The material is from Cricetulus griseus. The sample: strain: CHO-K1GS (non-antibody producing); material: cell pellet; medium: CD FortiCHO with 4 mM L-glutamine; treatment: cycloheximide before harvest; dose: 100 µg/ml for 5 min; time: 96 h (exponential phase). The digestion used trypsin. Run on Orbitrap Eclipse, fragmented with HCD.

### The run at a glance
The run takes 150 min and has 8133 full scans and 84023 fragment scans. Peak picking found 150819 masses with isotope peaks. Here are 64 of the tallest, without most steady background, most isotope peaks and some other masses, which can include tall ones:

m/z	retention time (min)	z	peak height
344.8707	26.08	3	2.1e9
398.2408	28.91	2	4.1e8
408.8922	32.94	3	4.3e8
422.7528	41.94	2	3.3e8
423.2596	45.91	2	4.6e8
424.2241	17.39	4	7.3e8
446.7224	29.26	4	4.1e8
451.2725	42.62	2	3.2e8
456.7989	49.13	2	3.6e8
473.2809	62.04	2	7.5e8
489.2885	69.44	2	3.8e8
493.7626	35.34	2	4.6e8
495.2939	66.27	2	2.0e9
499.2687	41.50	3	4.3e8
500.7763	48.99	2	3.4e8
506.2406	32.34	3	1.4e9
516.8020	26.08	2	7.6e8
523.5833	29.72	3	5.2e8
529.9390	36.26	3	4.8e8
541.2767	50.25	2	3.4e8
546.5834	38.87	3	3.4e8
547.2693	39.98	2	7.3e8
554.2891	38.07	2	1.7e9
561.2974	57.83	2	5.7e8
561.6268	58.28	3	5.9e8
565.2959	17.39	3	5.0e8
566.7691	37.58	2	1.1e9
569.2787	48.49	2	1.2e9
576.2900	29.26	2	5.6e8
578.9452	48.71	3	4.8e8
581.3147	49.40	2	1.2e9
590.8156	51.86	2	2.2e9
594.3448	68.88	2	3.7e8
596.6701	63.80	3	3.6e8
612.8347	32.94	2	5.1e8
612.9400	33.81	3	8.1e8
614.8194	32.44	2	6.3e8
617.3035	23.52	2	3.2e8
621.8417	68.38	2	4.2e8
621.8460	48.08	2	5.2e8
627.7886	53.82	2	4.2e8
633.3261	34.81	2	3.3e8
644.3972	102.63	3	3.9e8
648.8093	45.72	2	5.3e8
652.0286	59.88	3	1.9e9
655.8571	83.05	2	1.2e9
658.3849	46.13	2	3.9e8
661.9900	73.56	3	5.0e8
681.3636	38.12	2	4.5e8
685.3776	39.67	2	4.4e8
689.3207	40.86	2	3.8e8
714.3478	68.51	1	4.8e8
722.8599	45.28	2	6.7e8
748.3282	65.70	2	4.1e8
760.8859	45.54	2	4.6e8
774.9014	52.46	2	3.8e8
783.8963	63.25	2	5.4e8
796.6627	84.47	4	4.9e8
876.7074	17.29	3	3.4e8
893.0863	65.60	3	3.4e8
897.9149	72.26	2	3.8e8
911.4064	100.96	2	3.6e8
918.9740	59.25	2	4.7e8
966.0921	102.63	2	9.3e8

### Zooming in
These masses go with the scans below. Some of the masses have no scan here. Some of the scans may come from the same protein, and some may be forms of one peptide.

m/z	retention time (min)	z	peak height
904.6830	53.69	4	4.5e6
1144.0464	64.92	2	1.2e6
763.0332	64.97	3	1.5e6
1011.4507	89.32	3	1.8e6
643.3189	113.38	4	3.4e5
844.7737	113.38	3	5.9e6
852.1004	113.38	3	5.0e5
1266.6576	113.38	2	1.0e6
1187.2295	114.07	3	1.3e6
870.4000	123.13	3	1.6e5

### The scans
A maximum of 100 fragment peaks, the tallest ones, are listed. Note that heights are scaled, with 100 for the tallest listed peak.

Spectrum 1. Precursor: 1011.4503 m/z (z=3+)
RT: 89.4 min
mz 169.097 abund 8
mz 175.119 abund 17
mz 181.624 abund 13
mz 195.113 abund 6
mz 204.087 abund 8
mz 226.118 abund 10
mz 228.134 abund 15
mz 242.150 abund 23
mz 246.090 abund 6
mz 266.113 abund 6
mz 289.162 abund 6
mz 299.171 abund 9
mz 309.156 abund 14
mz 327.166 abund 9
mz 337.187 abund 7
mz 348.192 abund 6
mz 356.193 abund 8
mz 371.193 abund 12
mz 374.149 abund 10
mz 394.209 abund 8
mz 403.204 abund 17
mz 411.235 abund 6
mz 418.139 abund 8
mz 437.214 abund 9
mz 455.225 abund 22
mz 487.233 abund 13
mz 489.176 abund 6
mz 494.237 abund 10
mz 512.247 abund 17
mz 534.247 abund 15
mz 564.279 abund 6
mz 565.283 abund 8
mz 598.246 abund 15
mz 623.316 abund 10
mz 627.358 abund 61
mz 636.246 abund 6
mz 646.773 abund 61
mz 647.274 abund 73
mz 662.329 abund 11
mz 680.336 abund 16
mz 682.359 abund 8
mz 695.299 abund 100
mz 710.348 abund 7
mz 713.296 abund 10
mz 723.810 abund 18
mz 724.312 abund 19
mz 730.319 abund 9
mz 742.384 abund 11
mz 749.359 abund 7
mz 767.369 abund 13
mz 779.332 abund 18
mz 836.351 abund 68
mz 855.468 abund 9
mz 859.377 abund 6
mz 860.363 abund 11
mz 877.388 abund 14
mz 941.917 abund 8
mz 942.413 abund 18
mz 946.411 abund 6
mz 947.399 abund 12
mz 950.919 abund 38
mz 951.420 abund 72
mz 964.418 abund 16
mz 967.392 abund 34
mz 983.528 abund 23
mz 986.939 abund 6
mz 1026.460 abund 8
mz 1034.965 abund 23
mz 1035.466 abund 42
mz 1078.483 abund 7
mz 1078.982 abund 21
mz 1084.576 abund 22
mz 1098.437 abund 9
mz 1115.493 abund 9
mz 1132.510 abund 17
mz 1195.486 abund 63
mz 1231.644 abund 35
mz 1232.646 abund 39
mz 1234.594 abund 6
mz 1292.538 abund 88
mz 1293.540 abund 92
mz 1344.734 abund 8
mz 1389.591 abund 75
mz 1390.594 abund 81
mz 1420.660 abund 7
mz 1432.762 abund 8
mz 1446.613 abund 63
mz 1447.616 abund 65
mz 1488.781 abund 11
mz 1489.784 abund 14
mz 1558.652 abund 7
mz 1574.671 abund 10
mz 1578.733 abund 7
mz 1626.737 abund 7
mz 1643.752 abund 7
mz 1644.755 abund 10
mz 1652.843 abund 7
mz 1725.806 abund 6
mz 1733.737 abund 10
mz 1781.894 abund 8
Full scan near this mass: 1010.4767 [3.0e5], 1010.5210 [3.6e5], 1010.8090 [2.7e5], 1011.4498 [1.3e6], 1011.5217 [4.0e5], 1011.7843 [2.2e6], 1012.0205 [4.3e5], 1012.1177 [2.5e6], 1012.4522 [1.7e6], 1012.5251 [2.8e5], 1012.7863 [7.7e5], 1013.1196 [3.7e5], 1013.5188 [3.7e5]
Fragment ions: y12^2+ 695.299, y11 iso1 1293.540, y11 1292.538, y12 iso1 1390.594, y12 1389.591, y11^2+ iso1 647.274, y18^2+ iso1 951.420, y7 836.351, y13 iso1 1447.616, y10 1195.486, y13 1446.613, y11^2+ 646.773, y20^2+ iso1 1035.466, y18^2+ 950.919, y8 967.392, b3 242.150, y20^2+ 1034.965, internal PAGTQ 455.225, y13^2+ iso1 724.312, y13^2+ 723.810, y6 779.332, y18-NH3^2+ 942.413, y3 403.204, b12 1132.510, y1 175.119, internal PAGTQG 512.247, b10 964.418, internal IN 228.134, y4 534.247, y10^2+ 598.246, b9 877.388, b5 487.233, b10-NH3 947.399, b9-NH3 860.363, internal PAG 226.118, y14 1574.671, b18 iso1 1644.755, b8-NH3 713.296, internal PAGT 327.166, internal AIN 299.171, b12-NH3 1115.493, b8 730.319, y9 1098.437, internal PA 169.097, b4 356.193, internal PAPAG 394.209, internal NMGD 418.139, y18-H2O^2+ 941.917, y20-NH3^2+ 1026.460, internal PAPA 337.187, y21^2+ 1078.483, b18 1643.752, b18-NH3 1626.737, y2 289.162, internal NM 246.090, internal PP 195.113, b10-H2O 946.411, b9-H2O 859.377
ID: GAINMGDAFSPAPAGTQGPPPMMGMNMNNR (almost certain)
Looks chimeric with: LQEYGSIFTGALDPNLQR (2+), giving b3 371.193, y5 627.358, y6 742.384, y7 855.468, y9 983.528, y10 1084.576, y11 1231.644, y12 1344.734, y14 1488.781

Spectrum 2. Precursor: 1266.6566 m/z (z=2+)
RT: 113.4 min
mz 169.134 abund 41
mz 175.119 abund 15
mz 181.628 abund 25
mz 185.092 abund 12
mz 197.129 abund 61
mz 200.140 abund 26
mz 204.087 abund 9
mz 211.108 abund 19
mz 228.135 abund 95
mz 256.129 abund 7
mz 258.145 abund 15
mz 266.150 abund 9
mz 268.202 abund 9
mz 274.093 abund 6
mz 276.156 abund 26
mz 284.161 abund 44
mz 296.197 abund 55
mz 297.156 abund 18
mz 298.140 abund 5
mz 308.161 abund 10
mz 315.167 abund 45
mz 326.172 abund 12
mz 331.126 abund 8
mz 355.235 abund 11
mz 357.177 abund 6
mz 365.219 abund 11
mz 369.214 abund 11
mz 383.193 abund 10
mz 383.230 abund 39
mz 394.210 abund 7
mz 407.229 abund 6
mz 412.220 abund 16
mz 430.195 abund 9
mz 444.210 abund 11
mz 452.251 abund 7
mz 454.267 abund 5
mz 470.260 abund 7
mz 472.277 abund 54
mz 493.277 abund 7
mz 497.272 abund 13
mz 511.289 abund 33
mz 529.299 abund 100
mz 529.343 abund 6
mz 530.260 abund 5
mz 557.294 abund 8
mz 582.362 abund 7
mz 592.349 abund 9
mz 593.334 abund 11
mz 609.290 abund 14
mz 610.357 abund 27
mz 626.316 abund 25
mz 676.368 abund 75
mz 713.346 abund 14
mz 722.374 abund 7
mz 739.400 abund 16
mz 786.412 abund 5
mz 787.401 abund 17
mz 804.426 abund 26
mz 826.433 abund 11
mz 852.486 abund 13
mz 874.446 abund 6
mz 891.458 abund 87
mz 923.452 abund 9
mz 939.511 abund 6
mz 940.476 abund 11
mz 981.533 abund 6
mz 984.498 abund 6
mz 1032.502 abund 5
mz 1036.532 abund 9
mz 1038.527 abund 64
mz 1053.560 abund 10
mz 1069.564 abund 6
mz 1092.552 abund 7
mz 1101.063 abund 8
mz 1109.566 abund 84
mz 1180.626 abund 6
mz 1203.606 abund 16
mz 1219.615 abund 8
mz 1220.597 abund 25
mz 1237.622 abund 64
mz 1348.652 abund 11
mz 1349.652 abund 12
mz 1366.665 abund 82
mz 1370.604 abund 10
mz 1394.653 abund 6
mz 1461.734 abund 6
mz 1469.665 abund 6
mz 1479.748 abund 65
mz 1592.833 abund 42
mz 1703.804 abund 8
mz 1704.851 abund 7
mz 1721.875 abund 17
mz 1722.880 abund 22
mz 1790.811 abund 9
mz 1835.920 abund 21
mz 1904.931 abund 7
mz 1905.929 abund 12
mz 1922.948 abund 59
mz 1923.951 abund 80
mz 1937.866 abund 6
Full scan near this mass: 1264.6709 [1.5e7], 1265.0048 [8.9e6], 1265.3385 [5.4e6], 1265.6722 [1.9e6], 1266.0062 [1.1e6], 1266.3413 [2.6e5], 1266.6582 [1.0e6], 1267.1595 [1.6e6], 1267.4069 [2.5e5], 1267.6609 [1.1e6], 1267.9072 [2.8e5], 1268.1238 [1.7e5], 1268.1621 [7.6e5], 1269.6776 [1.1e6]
Fragment ions: y5 529.299, b2 228.135, y8 891.458, y10 1109.566, y12 1366.665, y17 iso1 1923.951, y6 676.368, y13 1479.748, y11 1237.622, y9 1038.527, internal PV 197.129, y17 1922.948, internal PVV 296.197, y4 472.277, b3 315.167, internal SPV 284.161, y14 1592.833, internal PV-CO 169.134, internal SPVV 383.230, b5 511.289, b6 610.357, a2 200.140, y2 276.156, y7 804.426, internal PVVSNE 626.316, y11-NH3 1220.597, y15 iso1 1722.880, y16 1835.920, b2-NH3 211.108, b3-H2O 297.156, y15 1721.875, y7-NH3 787.401, b4 412.220, y2-H2O 258.145, internal PVVSN 497.272, y17-NH3 1905.929, internal PVE 326.172, y12-H2O iso1 1349.652, internal SP 185.092, b9 940.476, y12-H2O 1348.652, internal SNEL 444.210, b6-NH3 593.334, internal GPVE 383.193, internal PVE-H2O 308.161, b10 1053.560, b10-NH3 1036.532, b9-NH3 923.452, b6-H2O 592.349, internal VSNE 430.195, internal SPV-H2O 266.150, internal SNE 331.126, y11-H2O 1219.615, y20-NH3^2+ 1101.063, a6 582.362, b4-H2O 394.210, b5-H2O 493.277, internal NELL 470.260, y17-H2O 1904.931, y15-NH3 1704.851, internal NEL 357.177, y13-H2O 1461.734, y4-H2O 454.267, y7-H2O 786.412, b3-NH3 298.140
ID: NLSPVVSNELLEQAFSQFGPVEK (almost certain)
Looks chimeric with: SVSLPIFSSFVTC[Carbamidomethyl]QDENTLSFR (2+), giving y1 175.119, y11 1370.604, y12 1469.665, y15 1790.811, y16 1937.866

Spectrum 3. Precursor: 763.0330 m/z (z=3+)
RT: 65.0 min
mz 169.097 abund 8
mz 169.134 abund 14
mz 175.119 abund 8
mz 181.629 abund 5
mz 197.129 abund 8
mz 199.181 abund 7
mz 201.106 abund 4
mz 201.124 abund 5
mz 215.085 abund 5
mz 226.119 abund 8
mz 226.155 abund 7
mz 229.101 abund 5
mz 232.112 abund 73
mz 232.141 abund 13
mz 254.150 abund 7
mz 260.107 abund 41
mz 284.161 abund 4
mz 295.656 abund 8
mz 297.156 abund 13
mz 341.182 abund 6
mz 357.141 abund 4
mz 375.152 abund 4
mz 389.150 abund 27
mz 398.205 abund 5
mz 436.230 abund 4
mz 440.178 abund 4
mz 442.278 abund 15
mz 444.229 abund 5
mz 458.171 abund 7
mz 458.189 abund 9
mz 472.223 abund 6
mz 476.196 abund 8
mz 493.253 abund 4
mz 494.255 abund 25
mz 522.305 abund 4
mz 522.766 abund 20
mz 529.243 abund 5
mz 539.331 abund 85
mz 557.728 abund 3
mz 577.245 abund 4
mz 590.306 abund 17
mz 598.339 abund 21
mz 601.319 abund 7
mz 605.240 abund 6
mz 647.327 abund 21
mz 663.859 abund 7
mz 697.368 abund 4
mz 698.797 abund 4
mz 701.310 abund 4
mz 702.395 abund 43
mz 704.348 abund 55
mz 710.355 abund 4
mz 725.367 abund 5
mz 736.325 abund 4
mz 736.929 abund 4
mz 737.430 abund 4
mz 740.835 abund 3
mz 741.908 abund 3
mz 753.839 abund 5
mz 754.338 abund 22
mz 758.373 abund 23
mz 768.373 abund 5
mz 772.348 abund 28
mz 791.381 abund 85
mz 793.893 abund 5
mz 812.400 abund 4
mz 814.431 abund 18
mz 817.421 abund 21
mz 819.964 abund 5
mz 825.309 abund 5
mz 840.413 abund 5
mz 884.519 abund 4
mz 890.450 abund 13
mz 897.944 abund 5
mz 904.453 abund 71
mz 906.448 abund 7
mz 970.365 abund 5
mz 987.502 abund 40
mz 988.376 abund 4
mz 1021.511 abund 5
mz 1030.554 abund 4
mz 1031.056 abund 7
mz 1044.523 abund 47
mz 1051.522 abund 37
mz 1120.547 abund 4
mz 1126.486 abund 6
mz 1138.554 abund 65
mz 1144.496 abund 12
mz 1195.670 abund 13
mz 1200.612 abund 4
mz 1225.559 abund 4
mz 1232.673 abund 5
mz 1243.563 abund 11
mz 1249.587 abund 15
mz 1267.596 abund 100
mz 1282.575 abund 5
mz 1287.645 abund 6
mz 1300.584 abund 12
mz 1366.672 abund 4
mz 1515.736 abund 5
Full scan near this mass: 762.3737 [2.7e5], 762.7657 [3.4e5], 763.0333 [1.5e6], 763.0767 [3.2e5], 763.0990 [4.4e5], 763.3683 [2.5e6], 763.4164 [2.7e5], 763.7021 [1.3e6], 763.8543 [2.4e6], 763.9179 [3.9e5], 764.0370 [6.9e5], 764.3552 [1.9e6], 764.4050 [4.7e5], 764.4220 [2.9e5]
Fragment ions: y9 791.381, y8 704.348, y12 1044.523, y11 987.502, b8 772.348, y11^2+ 494.255, y17^2+ 758.373, b8-H2O 754.338, y7 647.327, y12^2+ 522.766, y6 590.306, y2 232.141, y10 890.450, internal PQA 297.156, b12 1144.496, b14 1300.584, b13 1243.563, b5-H2O 458.189, y1 175.119, b5 476.196, y6^2+ 295.656, y20^2+ 906.448, internal VGP 254.150, y15 1287.645, b12-H2O 1126.486, internal PMSGV 472.223, internal GPVS 341.182, internal TPQA 398.205, y18^2+ 793.893, b14-H2O 1282.575, y17 1515.736, internal PMSGVG 529.243, y14 1200.612, b4-H2O 357.141, b7 701.310, b13-H2O 1225.559, y5 493.253, internal PVS 284.161, y4 436.230, b4 375.152
ID: TGSETPQAPMSGVGPVSGGPGGFGR (almost certain)
Looks chimeric with: C[Carbamidomethyl]VESFSDYPPLGR (2+), giving b2 260.107, b3 389.150, y4 442.278, y5 539.331, y6 702.395, y7 817.421, b7 825.309, y8 904.453, b8 988.376, y9 1051.522, y10 1138.554, y11 1267.596, y12 1366.672

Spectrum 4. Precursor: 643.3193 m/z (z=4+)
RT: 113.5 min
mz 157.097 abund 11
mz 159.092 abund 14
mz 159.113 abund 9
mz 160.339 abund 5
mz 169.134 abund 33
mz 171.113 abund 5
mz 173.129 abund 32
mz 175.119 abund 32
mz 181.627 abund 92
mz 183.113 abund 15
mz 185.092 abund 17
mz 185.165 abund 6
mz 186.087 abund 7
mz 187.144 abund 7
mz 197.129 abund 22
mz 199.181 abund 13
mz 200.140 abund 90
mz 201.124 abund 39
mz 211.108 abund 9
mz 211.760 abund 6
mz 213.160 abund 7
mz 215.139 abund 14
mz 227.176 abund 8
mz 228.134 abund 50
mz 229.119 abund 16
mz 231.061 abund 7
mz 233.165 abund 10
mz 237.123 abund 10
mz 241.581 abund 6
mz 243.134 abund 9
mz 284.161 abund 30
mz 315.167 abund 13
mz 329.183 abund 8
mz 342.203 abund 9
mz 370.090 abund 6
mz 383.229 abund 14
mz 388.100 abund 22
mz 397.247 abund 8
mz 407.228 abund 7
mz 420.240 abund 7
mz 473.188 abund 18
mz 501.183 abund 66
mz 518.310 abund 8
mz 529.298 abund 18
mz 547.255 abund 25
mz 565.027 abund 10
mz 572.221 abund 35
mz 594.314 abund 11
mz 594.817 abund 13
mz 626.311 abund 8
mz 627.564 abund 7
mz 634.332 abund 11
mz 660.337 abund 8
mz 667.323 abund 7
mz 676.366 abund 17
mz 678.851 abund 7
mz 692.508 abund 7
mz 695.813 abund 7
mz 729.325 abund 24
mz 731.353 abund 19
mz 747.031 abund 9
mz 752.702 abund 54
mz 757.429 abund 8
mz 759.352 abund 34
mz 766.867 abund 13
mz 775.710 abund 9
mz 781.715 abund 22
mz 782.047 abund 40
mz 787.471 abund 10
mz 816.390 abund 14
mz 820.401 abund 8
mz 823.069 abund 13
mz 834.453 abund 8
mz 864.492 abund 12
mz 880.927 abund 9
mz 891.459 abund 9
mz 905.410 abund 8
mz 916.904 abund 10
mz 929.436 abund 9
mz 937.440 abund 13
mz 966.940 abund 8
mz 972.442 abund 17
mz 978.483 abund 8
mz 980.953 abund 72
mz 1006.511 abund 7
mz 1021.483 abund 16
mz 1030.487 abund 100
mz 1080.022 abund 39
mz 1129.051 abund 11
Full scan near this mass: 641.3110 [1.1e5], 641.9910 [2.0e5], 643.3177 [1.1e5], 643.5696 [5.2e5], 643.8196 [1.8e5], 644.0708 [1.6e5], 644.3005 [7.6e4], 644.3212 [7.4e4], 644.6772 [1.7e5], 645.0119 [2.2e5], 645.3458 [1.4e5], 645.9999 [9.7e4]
Fragment ions: y18^2+ 1030.487, a2 200.140, y17^2+ 980.953, b2 228.134, y19^2+ 1080.022, y13^2+ 759.352, internal SPV 284.161, y5 529.298, y6 676.366, y17-NH3^2+ 972.442, internal SPVV 383.229, y16^2+ 937.440, b3 315.167, b2-NH3 211.108, y8 891.459, internal LSPV 397.247, internal PVVSNE 626.311
ID: NLSPVVSNELLEQAFSQFGPVEK with a calcium ion in place of two protons (+37.947 Da); the site is not settled (about even)

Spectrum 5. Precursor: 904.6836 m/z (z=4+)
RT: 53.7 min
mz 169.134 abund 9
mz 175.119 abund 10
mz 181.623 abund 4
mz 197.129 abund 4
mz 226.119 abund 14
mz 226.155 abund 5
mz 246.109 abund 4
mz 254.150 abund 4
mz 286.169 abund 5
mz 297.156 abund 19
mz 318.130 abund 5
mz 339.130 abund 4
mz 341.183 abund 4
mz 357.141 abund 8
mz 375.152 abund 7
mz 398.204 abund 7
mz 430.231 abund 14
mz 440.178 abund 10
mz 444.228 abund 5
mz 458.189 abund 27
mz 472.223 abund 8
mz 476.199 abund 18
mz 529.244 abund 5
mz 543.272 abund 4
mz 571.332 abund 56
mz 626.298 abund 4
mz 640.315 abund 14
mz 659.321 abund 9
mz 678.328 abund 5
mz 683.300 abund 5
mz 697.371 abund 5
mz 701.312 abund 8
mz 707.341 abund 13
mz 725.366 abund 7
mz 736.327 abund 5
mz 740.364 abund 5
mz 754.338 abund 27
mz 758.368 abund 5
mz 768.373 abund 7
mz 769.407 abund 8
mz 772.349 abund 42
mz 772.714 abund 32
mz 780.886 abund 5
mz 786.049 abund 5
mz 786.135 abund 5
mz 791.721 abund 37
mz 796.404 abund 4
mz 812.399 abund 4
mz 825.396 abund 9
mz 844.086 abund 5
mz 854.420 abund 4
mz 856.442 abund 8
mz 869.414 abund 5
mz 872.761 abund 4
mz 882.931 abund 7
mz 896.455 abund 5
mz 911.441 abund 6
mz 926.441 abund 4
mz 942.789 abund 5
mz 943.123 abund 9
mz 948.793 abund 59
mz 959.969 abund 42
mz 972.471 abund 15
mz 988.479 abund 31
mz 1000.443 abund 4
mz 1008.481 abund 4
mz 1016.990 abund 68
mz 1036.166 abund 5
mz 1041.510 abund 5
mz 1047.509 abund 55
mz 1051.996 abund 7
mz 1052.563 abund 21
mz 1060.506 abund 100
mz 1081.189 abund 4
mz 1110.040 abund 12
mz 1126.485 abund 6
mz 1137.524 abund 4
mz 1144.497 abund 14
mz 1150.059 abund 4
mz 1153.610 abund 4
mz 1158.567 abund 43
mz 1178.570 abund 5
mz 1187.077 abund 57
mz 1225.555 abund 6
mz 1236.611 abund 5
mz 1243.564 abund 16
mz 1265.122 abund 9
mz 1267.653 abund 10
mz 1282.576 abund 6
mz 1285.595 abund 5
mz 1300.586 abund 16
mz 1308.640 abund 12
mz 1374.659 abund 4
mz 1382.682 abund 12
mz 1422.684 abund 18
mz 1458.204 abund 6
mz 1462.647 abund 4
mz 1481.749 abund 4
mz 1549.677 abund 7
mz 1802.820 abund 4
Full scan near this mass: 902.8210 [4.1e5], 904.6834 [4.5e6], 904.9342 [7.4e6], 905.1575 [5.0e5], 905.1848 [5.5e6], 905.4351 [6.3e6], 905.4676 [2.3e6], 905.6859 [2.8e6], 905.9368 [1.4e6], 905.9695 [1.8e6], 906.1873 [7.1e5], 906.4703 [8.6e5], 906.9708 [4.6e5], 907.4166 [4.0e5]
Compared with scan 3, the neutral mass is about 1328.63 Da heavier. Shared peaks include scan 3's b4, b5, b7, b8, b12, b13, b14 and y1. Moved by the same mass, divided by the ion's charge: that scan's y6^2+ to 959.969 (y19^2+ here), y11^2+ to 1158.567 (y24^2+ here), y12^2+ to 1187.077 (y25^2+ here), y17^2+ to 1422.684 (y30^2+ here), y18^2+ to 1458.204 (y31^2+ here).
Fragment ions: y22^2+ 1060.506, y21^2+ 1016.990, y30^3+ 948.793, y25^2+ 1187.077, y5 571.332, y33^3+ 1047.509, y24^2+ 1158.567, b8 772.349, y19^2+ 959.969, y25^3+ 791.721, y24^3+ 772.714, y20^2+ 988.479, b8-H2O 754.338, b5-H2O 458.189, internal PQA 297.156, b5 476.199, y30^2+ 1422.684, b13 1243.564, b14 1300.586, y31^3+ 972.471, y19^3+ 640.315, b12 1144.497, internal PQ 226.119, y22^3+ 707.341, y23^2+ 1110.040, y28^2+ 1308.640, y1 175.119, internal PV-CO 169.134, y27^2+ 1265.122, y20^3+ 659.321, b4-H2O 357.141, b7 701.312, internal PMSGV 472.223, y17^2+ 882.931, b4 375.152, internal TPQA 398.204, y22-NH3^2+ 1051.996, b14-H2O 1282.576, y18^2+ 911.441, y31^2+ 1458.204, b12-H2O 1126.485, b13-H2O 1225.555, b7-H2O 683.300, y25-NH3^2+ 1178.570, internal PMSGVG 529.244, y15^2+ 780.886, y23^3+ 740.364, y5^2+ 286.169, y26^2+ 1236.611, y21^3+ 678.328, internal SET 318.130, y28^3+ 872.761, b3 246.109, internal VGP 254.150, b10 1000.443, internal GPVS 341.183, y34^3+ 1081.189, internal PV 197.129, y16^2+ 854.420, y21-NH3^2+ 1008.481, y24-NH3^2+ 1150.059
ID: TGSETPQAPMSGVGPVSGGPGGFGR[Methyl]GSQGGNFDGPNKR (more likely than not); else TGSETPQAPMSGVGPVSGGPGGFGRGSQGGNFD[Methyl]GPNKR (less likely)
The doubt is over which residue is modified.

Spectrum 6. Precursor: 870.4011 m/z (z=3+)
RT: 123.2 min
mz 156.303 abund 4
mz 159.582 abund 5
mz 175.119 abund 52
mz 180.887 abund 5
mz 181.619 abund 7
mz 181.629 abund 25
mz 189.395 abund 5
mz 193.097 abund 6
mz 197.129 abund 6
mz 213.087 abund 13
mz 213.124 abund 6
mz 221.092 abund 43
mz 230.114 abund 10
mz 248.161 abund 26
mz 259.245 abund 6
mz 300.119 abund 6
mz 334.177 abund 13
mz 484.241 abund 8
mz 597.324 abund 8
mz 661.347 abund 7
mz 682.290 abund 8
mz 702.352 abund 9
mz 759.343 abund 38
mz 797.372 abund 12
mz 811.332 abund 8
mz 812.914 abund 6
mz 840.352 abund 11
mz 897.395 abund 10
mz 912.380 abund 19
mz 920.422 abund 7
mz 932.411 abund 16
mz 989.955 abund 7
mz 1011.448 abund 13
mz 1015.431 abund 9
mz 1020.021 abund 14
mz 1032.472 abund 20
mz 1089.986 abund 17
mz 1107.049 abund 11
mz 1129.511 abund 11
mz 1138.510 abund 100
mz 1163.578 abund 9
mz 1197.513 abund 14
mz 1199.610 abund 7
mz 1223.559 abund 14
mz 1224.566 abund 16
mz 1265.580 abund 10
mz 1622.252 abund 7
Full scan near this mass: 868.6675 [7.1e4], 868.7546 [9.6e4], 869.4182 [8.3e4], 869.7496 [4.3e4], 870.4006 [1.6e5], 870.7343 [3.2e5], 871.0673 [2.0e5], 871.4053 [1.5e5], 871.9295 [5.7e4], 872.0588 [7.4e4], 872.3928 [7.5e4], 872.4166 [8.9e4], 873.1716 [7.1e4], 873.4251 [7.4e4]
Fragment ions: y21^2+ 1138.510, b2 221.092, y21^3+ 759.343, y2 248.161, y19^2+ 1032.472, y8 912.380, y20^2+ 1089.986, y17^2+ 932.411, y23^2+ 1223.559, y11 1197.513, y9 1011.448, internal PD 213.087, b3 334.177, y21-H2O^2+ 1129.511, y15^2+ 840.352, internal PDSLA 484.241, y7 811.332, internal PDSLAI 597.324, y6 682.290, a2 193.097, internal PDS 300.119
ID: YGLPDSLAILSEMGEVTEGMMDTK, carrying a sodium ion in place of a proton (+21.982 Da) at an undetermined site (highly likely)

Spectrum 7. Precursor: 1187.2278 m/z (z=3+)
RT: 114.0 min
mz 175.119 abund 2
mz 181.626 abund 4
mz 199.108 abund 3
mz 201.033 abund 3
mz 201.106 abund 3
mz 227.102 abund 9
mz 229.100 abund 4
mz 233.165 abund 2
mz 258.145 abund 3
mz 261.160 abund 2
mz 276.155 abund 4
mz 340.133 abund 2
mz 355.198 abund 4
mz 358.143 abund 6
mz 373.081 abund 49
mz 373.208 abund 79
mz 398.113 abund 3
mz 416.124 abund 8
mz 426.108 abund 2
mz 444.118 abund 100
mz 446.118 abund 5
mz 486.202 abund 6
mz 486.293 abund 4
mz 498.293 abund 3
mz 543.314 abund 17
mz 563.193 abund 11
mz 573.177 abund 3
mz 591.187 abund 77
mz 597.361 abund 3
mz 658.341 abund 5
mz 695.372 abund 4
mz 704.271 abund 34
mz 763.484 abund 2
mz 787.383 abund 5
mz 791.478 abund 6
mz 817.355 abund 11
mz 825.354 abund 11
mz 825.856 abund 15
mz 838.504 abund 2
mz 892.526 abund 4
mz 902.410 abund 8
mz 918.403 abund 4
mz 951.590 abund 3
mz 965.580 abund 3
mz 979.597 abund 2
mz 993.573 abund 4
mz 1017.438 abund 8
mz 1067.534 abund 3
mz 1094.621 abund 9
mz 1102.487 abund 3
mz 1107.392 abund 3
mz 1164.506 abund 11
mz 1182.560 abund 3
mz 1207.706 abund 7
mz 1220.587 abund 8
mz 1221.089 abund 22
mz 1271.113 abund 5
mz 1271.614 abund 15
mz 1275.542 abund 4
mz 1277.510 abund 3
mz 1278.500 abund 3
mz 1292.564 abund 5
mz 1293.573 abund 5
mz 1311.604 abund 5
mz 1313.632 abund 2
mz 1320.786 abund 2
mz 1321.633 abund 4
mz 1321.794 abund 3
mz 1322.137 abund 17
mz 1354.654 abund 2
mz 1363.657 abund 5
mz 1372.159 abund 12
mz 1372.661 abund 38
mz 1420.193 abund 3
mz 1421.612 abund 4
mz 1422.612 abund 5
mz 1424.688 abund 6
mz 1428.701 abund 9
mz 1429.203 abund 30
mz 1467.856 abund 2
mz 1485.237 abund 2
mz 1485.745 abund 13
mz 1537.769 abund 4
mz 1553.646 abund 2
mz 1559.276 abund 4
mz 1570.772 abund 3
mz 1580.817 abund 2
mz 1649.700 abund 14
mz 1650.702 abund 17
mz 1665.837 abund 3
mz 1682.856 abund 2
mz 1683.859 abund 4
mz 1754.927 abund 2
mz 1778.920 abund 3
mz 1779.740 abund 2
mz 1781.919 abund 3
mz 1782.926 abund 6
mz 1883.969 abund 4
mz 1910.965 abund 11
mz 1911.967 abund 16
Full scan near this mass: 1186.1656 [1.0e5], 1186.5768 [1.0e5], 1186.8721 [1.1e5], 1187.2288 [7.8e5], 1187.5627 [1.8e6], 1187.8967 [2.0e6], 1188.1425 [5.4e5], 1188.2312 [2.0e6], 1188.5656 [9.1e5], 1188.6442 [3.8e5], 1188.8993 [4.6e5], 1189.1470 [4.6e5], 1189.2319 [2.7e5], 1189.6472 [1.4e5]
Fragment ions: b5 444.118, y3 373.208, b6 591.187, b4 373.081, b7 704.271, y21^2+ iso1 1221.089, y14 iso1 1650.702, y5 543.314, b18 iso1 1911.967, y14^2+ iso1 825.856, y14 1649.700, y24^2+ 1372.159, y10 1164.506, a6 563.193, y14^2+ 825.354, b18 1910.965, b8 817.355, internal EP 227.102, y25^2+ 1428.701, y9 1017.438, y21^2+ 1220.587, a5 416.124, y8 902.410, internal PMEQ 486.202, b17 iso1 1782.926, internal EPM 358.143, y11 iso1 1293.573, y6 658.341, y7 787.383, y11 1292.564, y24-NH3^2+ 1363.657, y22^2+ 1271.113, y12 iso1 1422.612, y2 276.155, b9 918.403, y12 1421.612, internal PM 229.100, y3-H2O 355.198, b16 iso1 1683.859, y4 486.293, y23^2+ 1321.633, y11-NH3 1275.542, y2-H2O 258.145, b17 1781.919, internal TP 199.108, y25-NH3^2+ 1420.193, internal PM-CO 201.106, b16-NH3 1665.837, b6-H2O 573.177, b11-H2O 1102.487, b2 201.033, b16 1682.856, y26^2+ 1485.237, b5-H2O 426.108, internal FL-CO 233.165, internal FL 261.160, internal EPM-H2O 340.133
ID: C[Pyro-carbamidomethyl]GDGAFLLTTTPRPVIVEPMEQFDDEDGLPEK (more likely than not)

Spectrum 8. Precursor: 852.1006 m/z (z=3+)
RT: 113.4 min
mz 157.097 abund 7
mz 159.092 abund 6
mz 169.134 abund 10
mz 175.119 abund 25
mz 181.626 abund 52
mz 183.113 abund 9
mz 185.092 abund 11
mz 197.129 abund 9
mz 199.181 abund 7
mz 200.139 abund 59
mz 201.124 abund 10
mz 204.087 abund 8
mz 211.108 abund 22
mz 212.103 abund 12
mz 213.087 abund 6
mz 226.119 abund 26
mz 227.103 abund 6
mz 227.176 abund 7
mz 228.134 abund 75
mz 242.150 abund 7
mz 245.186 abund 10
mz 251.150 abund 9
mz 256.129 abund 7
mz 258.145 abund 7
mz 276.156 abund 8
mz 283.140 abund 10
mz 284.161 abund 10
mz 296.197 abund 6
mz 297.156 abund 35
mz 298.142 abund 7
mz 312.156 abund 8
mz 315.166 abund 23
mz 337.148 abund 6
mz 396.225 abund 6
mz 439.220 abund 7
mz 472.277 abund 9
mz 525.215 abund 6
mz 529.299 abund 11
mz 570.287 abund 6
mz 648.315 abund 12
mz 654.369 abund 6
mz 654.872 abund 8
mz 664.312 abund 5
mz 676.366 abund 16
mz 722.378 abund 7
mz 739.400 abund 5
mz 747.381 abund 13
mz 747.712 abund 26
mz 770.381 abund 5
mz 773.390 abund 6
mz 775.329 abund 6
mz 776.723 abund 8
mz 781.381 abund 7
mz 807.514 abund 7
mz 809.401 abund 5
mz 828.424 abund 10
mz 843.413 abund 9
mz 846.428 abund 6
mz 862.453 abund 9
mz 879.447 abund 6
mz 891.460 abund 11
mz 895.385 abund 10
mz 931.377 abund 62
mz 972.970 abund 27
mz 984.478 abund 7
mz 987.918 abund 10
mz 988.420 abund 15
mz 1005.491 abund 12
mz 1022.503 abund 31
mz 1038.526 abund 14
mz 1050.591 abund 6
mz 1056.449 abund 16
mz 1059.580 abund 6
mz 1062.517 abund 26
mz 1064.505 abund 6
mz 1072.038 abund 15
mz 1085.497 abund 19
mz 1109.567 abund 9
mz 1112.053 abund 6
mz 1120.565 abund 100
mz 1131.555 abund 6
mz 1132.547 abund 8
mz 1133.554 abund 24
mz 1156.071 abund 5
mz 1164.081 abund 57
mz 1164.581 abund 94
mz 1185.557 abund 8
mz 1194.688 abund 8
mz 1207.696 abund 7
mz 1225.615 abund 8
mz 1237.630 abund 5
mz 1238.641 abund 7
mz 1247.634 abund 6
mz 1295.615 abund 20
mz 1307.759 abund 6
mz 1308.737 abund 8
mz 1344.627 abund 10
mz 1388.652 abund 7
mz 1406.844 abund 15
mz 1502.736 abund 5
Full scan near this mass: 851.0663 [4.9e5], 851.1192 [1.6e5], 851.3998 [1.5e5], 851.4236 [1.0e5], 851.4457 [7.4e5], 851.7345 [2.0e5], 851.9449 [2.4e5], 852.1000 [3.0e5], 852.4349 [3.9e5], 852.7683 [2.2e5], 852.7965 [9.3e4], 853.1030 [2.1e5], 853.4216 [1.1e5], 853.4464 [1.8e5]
Compared with scan 2, this peptide measures about 21.98 Da heavier. Shared peaks include that scan's y2, y4, y5, y6, y8, y9, y10 and y11. Moved by the same mass: scan 2's y12 to 1388.652.
Fragment ions: y20^2+ 1120.565, y21^2+ iso1 1164.581, b2 228.134, a2 200.139, y21^2+ 1164.081, b3-H2O 297.156, y18^2+ 1022.503, y17^2+ 972.970, y20^3+ iso1 747.712, b3 315.166, b2-NH3 211.108, y6 676.366, y19^2+ 1072.038, y9 1038.526, y20^3+ 747.381, y5 529.299, y8 891.460, internal SPV 284.161, y10 1109.567, y4 472.277, y2 276.156, y2-H2O 258.145, y11 iso1 1238.641, b3-NH3 298.142, y12 1388.652, y20-NH3^2+ 1112.053, internal PVV 296.197, prec-NH3^3+ 846.428, y11 1237.630
ID: NLSPVVSNELLEQAFSQFGPVEK and a sodium ion in place of a proton (+21.982 Da), position not fixed by the fragments (highly likely)

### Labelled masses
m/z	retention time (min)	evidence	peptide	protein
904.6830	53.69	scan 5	TGSETPQAPMSGVGPVSGGPGGFGR[Methyl]GSQGGNFDGPNKR (uncertain)	Pspc1, if the peptide is right
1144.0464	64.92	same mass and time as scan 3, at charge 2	TGSETPQAPMSGVGPVSGGPGGFGR	Pspc1
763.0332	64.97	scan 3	TGSETPQAPMSGVGPVSGGPGGFGR	Pspc1
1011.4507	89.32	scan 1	GAINMGDAFSPAPAGTQGPPPMMGMNMNNR	Pspc1
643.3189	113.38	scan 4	NLSPVVSNELLEQAFSQFGPVEK with a calcium ion in place of two protons (+37.947 Da); the site is not settled (only a guess)	Pspc1, if the peptide is right
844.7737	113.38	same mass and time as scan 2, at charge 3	NLSPVVSNELLEQAFSQFGPVEK	Pspc1
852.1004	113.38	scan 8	NLSPVVSNELLEQAFSQFGPVEK, carrying a sodium ion in place of a proton (+21.982 Da) at an undetermined site	Pspc1
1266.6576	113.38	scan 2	NLSPVVSNELLEQAFSQFGPVEK	Pspc1
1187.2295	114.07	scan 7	C[Pyro-carbamidomethyl]GDGAFLLTTTPRPVIVEPMEQFDDEDGLPEK (uncertain)	Pspc1, if the peptide is right
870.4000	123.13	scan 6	YGLPDSLAILSEMGEVTEGMMDTK plus a sodium ion in place of a proton (+21.982 Da), site not determined	Ccdc47

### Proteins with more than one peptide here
- Scans 1, 2, 3 and 8: 3 peptides of Paraspeckle component 1 (Pspc1, G3HDG6). These scans cover residues 161-183, 399-428 and 482-506 of its 522 residues. Scans 4, 5 and 7 may belong here too.